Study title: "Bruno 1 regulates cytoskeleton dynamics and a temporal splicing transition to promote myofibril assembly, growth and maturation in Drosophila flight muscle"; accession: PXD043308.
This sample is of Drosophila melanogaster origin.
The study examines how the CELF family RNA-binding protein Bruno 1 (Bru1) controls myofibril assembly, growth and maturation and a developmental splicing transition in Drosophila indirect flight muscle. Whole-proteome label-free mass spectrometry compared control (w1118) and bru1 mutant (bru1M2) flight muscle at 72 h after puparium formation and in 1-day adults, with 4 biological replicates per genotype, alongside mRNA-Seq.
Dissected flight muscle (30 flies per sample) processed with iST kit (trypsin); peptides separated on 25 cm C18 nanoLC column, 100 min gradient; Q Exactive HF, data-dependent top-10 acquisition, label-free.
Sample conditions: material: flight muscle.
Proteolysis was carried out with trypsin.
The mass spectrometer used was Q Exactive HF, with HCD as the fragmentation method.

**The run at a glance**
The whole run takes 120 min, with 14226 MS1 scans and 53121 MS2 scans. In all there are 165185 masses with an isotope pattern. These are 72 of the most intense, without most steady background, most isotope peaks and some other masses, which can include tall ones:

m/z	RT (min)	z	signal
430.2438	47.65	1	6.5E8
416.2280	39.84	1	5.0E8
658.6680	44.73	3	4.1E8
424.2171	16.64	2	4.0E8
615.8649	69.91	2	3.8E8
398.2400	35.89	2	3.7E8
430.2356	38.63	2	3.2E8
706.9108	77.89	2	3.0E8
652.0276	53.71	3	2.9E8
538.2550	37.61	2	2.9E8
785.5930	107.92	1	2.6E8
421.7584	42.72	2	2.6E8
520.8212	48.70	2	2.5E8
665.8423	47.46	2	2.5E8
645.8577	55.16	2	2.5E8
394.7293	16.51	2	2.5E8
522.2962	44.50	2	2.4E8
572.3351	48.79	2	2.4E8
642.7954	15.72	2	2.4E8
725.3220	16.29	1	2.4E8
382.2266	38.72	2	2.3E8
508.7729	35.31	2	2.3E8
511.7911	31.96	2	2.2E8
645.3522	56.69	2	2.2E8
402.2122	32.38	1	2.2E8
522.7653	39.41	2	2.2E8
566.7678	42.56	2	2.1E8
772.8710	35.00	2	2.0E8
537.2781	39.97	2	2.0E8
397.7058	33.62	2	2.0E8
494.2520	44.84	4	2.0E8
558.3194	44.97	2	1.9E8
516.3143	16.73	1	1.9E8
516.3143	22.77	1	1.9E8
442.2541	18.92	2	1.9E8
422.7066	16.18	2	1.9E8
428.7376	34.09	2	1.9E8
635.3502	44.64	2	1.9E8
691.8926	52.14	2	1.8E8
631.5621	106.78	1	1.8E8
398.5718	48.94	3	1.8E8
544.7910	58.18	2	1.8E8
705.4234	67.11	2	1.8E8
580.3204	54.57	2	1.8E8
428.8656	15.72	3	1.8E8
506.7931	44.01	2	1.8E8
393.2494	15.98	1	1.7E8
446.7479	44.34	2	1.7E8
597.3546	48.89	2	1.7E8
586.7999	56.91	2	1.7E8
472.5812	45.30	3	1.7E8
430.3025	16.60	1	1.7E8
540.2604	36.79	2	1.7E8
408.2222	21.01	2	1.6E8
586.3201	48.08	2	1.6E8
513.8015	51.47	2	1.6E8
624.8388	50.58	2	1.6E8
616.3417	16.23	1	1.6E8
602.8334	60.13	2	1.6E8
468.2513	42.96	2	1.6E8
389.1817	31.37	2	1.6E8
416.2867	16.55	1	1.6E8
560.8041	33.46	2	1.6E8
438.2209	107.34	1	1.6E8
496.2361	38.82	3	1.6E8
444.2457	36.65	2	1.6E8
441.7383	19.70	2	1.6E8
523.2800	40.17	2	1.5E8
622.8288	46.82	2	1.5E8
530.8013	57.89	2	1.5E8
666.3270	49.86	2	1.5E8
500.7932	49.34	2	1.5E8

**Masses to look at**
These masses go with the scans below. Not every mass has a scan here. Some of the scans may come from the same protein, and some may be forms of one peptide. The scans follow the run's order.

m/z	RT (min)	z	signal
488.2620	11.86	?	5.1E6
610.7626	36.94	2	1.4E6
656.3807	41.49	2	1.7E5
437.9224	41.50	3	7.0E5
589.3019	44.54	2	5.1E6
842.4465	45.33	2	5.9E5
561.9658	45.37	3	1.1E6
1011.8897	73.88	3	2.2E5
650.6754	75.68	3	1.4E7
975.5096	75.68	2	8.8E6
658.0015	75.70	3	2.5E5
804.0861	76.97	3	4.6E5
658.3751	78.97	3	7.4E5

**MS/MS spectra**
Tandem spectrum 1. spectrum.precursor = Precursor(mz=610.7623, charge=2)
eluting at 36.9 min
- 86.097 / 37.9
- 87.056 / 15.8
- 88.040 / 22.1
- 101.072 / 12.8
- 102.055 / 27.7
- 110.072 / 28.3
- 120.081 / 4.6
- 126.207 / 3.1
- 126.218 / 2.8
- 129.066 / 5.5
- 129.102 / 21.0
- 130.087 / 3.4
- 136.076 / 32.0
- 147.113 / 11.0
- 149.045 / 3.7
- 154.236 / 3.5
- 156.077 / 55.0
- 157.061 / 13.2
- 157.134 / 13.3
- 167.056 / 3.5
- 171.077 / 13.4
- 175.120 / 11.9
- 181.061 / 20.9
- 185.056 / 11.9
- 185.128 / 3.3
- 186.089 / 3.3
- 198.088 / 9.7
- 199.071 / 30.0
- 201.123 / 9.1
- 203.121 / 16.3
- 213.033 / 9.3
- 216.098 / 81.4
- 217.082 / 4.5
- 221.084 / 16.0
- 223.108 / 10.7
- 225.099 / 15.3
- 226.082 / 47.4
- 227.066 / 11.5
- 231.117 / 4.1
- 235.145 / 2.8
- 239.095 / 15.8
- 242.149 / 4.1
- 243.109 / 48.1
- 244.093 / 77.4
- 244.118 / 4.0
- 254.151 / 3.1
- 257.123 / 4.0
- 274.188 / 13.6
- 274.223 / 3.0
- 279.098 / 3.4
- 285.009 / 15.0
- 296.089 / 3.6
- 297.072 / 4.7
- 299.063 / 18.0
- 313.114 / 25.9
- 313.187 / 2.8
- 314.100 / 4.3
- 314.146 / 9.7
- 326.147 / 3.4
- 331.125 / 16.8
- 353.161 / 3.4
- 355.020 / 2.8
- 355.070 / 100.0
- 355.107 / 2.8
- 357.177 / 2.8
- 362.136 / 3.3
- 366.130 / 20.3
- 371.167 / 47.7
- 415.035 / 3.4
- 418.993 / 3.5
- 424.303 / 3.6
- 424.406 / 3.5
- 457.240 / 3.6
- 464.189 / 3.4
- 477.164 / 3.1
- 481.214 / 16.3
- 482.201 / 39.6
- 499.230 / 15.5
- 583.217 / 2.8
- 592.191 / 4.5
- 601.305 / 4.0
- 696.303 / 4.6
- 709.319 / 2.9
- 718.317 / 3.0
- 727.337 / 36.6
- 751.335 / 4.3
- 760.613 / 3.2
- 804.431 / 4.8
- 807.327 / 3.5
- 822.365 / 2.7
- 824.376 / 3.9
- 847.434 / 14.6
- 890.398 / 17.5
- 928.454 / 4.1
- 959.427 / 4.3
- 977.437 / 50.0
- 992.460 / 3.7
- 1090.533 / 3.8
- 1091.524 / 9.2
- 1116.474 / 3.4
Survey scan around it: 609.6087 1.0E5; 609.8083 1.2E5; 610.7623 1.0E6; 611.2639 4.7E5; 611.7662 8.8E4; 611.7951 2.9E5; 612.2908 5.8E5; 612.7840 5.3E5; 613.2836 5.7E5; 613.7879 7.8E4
Annotated peaks:
86.097	imm L/I
87.056	a1
88.040	imm D
101.072	imm Q
102.055	imm E
110.072	imm H
129.066	int GA
136.076	imm Y
156.077	y1
186.089	int QG
199.071	int ES-H2O
216.098	a2
217.082	int ES
225.099	y2-H2O
226.082	b2-H2O
227.066	b2-NH3
242.149	int IQ
243.109	y2
244.093	b2
257.123	int QGA
279.098	int YD
313.114	b3-H2O
314.100	b3-NH3
314.146	y3
331.125	b3
353.161	y4-H2O
357.177	int DIQ
366.130	int SYD
371.167	y4
477.164	b4-NH3
481.214	y5-H2O
482.201	y5-NH3
499.230	y5
592.191	b5-NH3
709.319	y7-H2O
727.337	y7
890.398	y8
959.427	y9-H2O
977.437	y9
Likeliest peptide: NESYDIQGASH
Certainty: almost certain

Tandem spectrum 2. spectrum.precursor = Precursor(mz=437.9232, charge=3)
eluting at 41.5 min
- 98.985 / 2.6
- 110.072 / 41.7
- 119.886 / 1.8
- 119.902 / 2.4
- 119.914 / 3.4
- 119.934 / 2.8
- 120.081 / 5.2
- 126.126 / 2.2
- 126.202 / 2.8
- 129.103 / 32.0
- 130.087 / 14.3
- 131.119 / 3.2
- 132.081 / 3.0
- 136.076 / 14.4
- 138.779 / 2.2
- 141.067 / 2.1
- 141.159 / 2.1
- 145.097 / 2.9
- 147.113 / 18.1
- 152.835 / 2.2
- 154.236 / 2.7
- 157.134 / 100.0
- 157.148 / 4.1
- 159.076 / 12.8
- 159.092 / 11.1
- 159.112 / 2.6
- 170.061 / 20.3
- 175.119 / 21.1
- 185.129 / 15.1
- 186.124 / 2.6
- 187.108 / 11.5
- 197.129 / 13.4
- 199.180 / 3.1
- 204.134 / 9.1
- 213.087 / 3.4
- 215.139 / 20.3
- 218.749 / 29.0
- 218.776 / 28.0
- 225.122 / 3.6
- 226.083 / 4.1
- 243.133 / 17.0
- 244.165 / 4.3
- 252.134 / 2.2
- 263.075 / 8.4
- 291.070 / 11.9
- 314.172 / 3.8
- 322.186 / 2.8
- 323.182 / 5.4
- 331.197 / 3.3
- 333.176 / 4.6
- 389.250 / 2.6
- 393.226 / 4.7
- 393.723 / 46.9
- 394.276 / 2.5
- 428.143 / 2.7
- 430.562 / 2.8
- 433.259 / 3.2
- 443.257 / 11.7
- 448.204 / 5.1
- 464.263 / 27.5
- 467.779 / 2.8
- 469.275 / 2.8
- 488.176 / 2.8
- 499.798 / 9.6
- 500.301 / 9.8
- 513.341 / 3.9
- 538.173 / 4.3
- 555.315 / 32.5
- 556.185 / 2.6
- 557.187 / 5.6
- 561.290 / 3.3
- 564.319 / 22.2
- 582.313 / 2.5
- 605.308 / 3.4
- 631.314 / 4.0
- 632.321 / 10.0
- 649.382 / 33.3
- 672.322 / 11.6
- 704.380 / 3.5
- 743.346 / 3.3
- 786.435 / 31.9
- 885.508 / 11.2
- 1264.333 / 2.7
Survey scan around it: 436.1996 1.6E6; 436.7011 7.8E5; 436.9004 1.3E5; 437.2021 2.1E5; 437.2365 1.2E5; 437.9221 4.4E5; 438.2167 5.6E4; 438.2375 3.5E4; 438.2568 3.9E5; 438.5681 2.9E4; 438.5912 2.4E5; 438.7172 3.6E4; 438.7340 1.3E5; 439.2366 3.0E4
Annotated peaks:
110.072	imm H
120.081	imm F
157.134	a2
175.119	y1
185.129	b2
215.139	int IE-CO
225.122	int IE-H2O
243.133	int IE
314.172	b3
322.186	y2
323.182	int HK(cam)
393.226	y3
393.723	y6++
443.257	y7++
464.263	y4
499.798	y8++
500.301	y8++ iso1
555.315	y9-H2O++
564.319	y9++
649.382	y5
786.435	y6
885.508	y7
Likeliest peptide: AIELVHK(cam)AAFR
Certainty: highly likely

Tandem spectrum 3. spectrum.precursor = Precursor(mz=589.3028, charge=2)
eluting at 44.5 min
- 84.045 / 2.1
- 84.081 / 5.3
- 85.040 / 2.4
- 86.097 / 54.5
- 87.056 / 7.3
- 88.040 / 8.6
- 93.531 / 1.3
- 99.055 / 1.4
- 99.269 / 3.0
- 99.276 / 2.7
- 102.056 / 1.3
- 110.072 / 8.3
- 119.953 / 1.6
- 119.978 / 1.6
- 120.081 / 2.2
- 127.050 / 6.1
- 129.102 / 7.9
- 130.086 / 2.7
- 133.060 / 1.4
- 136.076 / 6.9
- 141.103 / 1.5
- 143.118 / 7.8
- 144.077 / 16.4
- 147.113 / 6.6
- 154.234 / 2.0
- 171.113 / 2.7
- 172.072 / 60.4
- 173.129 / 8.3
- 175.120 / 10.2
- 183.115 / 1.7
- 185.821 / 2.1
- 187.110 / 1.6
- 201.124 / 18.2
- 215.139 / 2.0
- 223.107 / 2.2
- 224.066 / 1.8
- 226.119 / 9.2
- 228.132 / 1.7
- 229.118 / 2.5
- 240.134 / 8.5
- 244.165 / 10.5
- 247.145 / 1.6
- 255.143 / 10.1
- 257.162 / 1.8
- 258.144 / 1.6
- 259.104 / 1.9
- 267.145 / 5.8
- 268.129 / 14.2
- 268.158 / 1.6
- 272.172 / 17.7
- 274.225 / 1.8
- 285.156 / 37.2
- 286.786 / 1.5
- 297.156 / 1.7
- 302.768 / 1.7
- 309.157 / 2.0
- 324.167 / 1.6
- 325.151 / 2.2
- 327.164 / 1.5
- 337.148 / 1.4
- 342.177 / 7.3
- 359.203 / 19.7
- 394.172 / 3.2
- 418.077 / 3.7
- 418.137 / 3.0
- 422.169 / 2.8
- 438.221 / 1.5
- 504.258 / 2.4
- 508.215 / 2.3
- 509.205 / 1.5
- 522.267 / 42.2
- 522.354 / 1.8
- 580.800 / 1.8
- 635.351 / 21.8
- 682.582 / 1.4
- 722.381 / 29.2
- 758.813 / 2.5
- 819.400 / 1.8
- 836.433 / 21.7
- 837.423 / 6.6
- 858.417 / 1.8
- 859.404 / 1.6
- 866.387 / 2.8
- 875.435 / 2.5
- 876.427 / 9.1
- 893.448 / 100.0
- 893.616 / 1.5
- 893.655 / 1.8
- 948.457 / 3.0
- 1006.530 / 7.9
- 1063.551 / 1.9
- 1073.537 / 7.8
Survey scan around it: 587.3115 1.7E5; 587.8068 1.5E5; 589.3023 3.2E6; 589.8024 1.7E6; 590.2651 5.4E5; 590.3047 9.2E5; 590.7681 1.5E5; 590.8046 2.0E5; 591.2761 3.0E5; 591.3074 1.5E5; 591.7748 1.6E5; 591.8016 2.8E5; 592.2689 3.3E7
Annotated peaks:
86.097	imm L/I
87.056	a1
136.076	imm Y
143.118	int GL-CO
144.077	a2
171.113	int GL
172.072	b2
173.129	int SI-CO
175.120	y1
201.124	int SI
228.132	int GLG
255.143	y2-NH3
257.162	a3
259.104	int GNS
267.145	b3-H2O
268.129	b3-NH3
272.172	y2
285.156	b3
324.167	b4-H2O
325.151	b4-NH3
342.177	b4
359.203	y3
438.221	y8-H2O++
504.258	y4-H2O
522.267	y4
635.351	y5
722.381	y6
819.400	b8
836.433	y7
875.435	y8-H2O
876.427	y8-NH3
893.448	y8
1006.530	y9
1063.551	y10
Likeliest peptide: NGLGNSIYSPR
Certainty: almost certain

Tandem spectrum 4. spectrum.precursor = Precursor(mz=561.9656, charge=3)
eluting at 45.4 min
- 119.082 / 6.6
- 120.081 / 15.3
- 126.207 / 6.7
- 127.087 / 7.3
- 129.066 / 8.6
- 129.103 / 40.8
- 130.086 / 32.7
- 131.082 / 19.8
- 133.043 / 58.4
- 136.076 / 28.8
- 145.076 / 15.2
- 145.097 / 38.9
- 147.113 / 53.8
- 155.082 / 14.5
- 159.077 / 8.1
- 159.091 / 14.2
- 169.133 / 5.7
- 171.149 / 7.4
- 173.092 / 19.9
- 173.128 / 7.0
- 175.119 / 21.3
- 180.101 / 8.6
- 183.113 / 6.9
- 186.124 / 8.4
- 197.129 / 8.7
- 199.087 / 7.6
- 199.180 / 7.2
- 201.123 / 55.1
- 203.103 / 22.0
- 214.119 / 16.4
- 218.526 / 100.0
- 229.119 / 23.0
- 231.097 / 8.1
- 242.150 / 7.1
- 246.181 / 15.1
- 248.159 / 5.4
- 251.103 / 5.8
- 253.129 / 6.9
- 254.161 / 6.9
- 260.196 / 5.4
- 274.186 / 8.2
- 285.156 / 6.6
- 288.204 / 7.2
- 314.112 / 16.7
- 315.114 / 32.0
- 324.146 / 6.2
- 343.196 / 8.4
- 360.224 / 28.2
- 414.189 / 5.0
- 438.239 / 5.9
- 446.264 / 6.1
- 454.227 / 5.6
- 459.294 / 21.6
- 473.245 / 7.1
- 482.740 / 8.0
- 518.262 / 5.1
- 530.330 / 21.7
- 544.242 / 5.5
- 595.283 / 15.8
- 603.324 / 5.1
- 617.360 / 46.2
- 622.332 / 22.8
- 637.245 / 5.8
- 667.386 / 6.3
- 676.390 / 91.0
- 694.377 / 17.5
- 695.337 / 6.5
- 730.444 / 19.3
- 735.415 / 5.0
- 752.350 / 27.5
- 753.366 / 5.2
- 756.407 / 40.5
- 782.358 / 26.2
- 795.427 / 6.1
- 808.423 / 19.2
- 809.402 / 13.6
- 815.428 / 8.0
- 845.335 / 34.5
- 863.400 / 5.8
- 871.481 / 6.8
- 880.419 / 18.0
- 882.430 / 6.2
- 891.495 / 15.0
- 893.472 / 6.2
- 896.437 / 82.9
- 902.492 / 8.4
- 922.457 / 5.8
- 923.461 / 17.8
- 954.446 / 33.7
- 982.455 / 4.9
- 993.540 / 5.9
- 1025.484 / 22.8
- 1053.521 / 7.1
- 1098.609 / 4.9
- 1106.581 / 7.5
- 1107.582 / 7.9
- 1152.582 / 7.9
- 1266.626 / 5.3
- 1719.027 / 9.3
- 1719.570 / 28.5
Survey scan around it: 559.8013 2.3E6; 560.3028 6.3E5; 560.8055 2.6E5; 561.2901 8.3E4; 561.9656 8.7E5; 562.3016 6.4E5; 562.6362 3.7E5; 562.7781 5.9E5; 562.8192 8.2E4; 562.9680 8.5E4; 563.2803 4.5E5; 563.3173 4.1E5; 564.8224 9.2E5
Annotated peaks:
129.103	y1-H2O
130.086	y1-NH3
133.043	imm C(cam)
145.097	a2
147.113	y1
155.082	b2-H2O
173.092	b2
246.181	y2
285.156	int AVN
315.114	b3-H2O
343.196	y3-NH3
360.224	y3
414.189	int C(cam)PR
459.294	y4
530.330	y5
617.360	y6
622.332	int PRPVGD
667.386	y13-H2O++
676.390	y13++
730.444	y7
756.407	y14++
902.492	y9
954.446	b9
1098.609	y11
Likeliest peptide: ATC(cam)PRPVGDLSAVNVK
Certainty: almost certain

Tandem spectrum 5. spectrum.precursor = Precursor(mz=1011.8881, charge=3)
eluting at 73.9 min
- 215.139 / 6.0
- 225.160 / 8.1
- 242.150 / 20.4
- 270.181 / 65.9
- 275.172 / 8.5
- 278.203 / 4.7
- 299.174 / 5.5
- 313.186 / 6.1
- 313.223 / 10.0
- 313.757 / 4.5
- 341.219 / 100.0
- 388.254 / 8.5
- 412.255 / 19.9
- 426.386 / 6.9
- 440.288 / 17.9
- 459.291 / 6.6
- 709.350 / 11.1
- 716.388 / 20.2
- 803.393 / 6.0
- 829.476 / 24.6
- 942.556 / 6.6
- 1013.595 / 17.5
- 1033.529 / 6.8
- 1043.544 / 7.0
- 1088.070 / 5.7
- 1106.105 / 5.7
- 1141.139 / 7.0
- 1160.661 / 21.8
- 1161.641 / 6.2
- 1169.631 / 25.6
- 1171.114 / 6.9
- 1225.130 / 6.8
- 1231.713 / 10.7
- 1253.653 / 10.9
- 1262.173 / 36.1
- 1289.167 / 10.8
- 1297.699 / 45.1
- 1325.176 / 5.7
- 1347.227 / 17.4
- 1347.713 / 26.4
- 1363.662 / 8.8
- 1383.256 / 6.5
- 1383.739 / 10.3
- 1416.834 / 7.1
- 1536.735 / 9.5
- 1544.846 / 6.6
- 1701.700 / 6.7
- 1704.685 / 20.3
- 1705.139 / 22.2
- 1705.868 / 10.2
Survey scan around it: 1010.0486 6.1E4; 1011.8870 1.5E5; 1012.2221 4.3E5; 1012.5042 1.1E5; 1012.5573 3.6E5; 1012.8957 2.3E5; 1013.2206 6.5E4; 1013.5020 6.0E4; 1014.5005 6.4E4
Annotated peaks:
242.150	int AVA
270.181	b3
275.172	y3
299.174	int AVAG
313.186	int QAL
313.223	a4
341.219	b4
388.254	y4
440.288	b5
459.291	y5
716.388	y7
829.476	y8
942.556	y9
1013.595	y10
1141.139	y22++
1160.661	y11
1169.631	y23++
1225.130	y24-NH3++
1231.713	y12
1253.653	y25-NH3++
1262.173	y25++
1289.167	y26-NH3++
1297.699	y26++
1347.227	y27++
1544.846	y15
Likeliest peptide: AVVAVAGQGAAASNHK(cam)EALAFAILEQALGAK
Certainty: about even
Next best: AVVAVAGQGAAASNH(cam)KEALAFAILEQALGAK (less likely)

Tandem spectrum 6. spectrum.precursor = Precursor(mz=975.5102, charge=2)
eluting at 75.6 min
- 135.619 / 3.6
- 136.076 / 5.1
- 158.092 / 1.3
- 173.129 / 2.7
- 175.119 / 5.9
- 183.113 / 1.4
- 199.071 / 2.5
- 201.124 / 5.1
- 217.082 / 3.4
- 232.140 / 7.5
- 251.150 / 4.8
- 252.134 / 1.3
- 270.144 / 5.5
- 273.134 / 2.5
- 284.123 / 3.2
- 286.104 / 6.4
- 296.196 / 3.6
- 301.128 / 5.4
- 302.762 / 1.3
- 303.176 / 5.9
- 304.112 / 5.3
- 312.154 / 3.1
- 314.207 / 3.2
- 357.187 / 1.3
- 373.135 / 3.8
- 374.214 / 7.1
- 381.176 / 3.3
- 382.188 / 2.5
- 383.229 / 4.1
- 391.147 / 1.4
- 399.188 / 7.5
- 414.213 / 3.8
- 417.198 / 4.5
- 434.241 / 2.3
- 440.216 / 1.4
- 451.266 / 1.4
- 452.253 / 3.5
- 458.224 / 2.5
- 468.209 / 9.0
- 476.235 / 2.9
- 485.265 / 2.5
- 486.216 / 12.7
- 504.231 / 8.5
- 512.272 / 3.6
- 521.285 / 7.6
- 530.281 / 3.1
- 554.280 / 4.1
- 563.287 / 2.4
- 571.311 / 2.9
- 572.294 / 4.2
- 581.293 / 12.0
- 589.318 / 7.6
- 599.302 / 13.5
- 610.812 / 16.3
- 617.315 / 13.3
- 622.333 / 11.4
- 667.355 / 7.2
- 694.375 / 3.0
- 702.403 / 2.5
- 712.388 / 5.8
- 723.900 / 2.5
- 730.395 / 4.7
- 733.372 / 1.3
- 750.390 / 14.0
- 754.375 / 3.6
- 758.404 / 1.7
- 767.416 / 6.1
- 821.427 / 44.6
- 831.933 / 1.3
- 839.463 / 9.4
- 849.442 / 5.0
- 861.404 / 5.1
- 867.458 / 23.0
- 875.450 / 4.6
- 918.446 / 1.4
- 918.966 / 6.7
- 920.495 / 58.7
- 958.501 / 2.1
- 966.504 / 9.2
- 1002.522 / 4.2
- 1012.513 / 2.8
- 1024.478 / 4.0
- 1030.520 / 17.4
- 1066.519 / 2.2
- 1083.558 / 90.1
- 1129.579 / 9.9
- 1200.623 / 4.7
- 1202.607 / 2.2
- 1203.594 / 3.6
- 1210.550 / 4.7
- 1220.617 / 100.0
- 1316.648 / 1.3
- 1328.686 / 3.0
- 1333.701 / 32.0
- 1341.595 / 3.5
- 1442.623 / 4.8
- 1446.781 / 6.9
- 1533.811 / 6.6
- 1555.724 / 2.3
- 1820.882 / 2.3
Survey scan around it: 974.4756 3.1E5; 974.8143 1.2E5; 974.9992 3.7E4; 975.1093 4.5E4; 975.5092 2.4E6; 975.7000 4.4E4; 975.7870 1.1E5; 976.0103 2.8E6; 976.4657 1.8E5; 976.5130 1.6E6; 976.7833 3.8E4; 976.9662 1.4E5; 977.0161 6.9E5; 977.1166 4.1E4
Annotated peaks:
136.076	imm Y
158.092	y1-NH3
173.129	a2
175.119	y1
183.113	b2-H2O
199.071	int SE-H2O
201.124	b2
217.082	int SE
232.140	y2
251.150	int LH
270.144	b3-H2O
273.134	int HY-CO
286.104	int SSE-H2O
296.196	int SLL-H2O
301.128	int HY
303.176	y3
304.112	int SSE
314.207	int SLL
357.187	y4-NH3
374.214	y4
391.147	int SSES
399.188	b4-H2O
414.213	int LHY
417.198	b4
451.266	int SLLH
476.235	a5
486.216	b5-H2O
504.231	b5
521.285	y5
589.318	a6
599.302	b6-H2O
610.812	y11++
617.315	b6
622.333	y6
667.355	y12++
702.403	a7
712.388	b7-H2O
723.900	y13++
730.395	b7
750.390	y7
758.404	y14-H2O++
767.416	y14++
821.427	y8
831.933	y15++
839.463	a8
849.442	b8-H2O
867.458	b8
875.450	y16++
918.966	y17++
920.495	y9
966.504	prec-H2O++
1002.522	a9
1012.513	b9-H2O
1030.520	b9
1083.558	y10
1129.579	b10
1200.623	b11
1202.607	y11-H2O
1203.594	y11-NH3
1220.617	y11
1328.686	b12
1333.701	y12
1446.781	y13
1533.811	y14
Likeliest peptide: LSSESLLHYVAQTFAAGR
Certainty: almost certain
Likely interfering peptide: GPELLTM(ox)WFGESEANVR (2+), giving b3 284.123, y8 861.404, y11 1341.595, y13 1555.724

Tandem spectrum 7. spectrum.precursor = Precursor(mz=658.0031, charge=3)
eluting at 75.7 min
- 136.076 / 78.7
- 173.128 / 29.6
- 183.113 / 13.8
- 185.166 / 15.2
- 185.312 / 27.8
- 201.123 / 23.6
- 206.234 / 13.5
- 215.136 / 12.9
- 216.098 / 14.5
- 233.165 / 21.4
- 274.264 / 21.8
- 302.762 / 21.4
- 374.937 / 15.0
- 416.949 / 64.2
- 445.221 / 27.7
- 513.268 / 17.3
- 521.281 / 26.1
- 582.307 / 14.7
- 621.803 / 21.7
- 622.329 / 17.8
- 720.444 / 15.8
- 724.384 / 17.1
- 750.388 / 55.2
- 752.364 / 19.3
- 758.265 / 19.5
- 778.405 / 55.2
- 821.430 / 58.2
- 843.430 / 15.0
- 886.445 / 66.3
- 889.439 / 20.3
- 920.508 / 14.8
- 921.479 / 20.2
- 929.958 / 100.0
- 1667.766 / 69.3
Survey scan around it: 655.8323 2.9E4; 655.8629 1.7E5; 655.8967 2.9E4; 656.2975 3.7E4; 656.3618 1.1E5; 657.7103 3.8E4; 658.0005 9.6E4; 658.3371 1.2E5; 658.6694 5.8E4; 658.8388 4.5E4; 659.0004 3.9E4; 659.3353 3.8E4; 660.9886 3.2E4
Annotated peaks: nothing assigned
Likeliest peptide: not identified

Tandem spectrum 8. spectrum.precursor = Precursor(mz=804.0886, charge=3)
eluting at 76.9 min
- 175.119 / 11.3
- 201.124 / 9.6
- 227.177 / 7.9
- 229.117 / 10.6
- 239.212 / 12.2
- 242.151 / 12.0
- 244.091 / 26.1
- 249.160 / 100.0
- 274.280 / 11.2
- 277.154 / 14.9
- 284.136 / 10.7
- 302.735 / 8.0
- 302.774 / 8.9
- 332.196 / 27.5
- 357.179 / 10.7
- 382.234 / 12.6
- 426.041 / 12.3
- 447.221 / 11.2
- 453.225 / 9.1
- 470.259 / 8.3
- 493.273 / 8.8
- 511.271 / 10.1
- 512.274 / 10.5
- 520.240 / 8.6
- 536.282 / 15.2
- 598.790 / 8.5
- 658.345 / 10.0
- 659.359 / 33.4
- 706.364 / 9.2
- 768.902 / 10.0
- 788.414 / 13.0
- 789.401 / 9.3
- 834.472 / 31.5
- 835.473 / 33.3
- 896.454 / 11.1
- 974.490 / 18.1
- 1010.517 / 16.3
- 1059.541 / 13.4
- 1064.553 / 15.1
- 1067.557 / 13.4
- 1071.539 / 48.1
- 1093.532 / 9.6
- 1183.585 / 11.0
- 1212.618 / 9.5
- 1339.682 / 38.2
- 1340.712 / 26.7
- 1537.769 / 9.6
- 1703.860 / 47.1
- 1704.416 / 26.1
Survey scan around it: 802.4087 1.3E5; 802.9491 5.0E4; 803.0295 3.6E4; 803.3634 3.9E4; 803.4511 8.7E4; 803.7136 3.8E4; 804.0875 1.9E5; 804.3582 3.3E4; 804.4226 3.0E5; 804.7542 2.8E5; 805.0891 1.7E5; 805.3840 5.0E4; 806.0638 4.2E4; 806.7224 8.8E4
Annotated peaks:
201.124	y2-NH3
249.160	a2
277.154	b2
332.196	y3
447.221	y4
536.282	y9++
788.414	y7
896.454	b7
974.490	y8
1064.553	b9
1067.557	y18++
1071.539	y9
1339.682	b11
Likeliest peptide: YLQDLLQPAFKPWELVDNAK and a sodium ion in place of a proton (+21.982 Da), position not fixed by the fragments
Certainty: about even

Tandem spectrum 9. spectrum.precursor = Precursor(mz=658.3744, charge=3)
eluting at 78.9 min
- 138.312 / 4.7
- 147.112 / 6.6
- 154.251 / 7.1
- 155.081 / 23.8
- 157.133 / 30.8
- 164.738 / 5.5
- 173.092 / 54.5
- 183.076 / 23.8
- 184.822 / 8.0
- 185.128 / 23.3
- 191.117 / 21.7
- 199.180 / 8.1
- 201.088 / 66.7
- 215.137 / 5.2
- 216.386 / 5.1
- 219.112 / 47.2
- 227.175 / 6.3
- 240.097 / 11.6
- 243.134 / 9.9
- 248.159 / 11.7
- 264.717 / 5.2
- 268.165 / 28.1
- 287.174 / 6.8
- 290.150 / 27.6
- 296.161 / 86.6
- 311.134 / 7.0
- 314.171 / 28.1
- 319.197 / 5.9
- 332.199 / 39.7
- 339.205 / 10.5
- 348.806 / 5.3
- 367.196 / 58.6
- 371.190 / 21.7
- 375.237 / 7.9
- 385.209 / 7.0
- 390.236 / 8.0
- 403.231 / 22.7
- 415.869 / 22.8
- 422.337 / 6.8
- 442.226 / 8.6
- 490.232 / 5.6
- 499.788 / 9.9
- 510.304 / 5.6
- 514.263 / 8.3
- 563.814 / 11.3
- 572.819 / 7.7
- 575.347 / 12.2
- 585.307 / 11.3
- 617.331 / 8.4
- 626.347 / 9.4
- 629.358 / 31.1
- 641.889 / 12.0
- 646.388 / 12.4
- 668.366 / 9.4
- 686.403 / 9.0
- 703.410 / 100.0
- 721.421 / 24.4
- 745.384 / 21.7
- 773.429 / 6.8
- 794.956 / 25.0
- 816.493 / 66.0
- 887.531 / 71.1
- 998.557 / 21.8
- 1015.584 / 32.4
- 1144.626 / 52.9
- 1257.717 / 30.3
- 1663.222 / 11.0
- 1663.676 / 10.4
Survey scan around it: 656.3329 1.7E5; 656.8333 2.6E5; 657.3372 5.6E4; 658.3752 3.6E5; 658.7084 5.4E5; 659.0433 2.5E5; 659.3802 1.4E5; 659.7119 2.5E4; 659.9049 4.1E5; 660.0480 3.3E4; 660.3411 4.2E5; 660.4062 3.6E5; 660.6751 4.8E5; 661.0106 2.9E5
Annotated peaks:
147.112	y1
157.133	int AL-CO
173.092	a2
183.076	b2-H2O
185.128	int AL
191.117	int AF-CO
199.180	int IL-CO
201.088	b2
215.137	int LE-CO
219.112	int AF
227.175	int IL
243.134	int LE
248.159	y2
290.150	int AFA
296.161	b3-H2O
314.171	b3
319.197	y3
332.199	int LAF
367.196	b4-H2O
371.190	int LEQ
385.209	b4
390.236	y4
403.231	int ALAF
442.226	int LEQA
499.788	y10-NH3++
514.263	b5-H2O
563.814	y11-H2O++
572.819	y11++
575.347	y5
585.307	b6-H2O
629.358	y12++
646.388	y6
703.410	y7
721.421	y14++
794.956	y15++
816.493	y8
887.531	y9
998.557	y10-NH3
1015.584	y10
1144.626	y11
1257.717	y12
Likeliest peptide: EALAFAILEQALGAK(cam)AATK
Certainty: highly likely

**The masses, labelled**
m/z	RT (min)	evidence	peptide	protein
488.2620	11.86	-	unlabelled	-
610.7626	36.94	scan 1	NESYDIQGASH	UQCR-C2
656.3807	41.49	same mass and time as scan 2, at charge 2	AIELVHK(cam)AAFR	UQCR-C2
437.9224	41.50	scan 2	AIELVHK(cam)AAFR	UQCR-C2
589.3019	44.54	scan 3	NGLGNSIYSPR	UQCR-C2
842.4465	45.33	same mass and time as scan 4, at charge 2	ATC(cam)PRPVGDLSAVNVK	UQCR-C2
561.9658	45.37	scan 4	ATC(cam)PRPVGDLSAVNVK	UQCR-C2
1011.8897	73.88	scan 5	AVVAVAGQGAAASNHK(cam)EALAFAILEQALGAK (only a guess)	UQCR-C2, if the peptide is right
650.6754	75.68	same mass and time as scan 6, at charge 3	LSSESLLHYVAQTFAAGR	UQCR-C2
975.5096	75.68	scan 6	LSSESLLHYVAQTFAAGR	UQCR-C2
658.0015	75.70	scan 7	unlabelled	-
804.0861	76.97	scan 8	YLQDLLQPAFKPWELVDNAK with a sodium ion in place of a proton (+21.982 Da); the site is not settled (only a guess)	UQCR-C2, if the peptide is right
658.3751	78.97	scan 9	EALAFAILEQALGAK(cam)AATK	UQCR-C2

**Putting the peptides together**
- Scans 1, 2, 3, 4, 6 and 9: 6 peptides of AT02348p (UQCR-C2, Q9VV75). These scans cover residues 20-35, 65-75, 164-185, 191-208 and 272-290 of its 440 residues. Scans 5 and 8 may belong here too.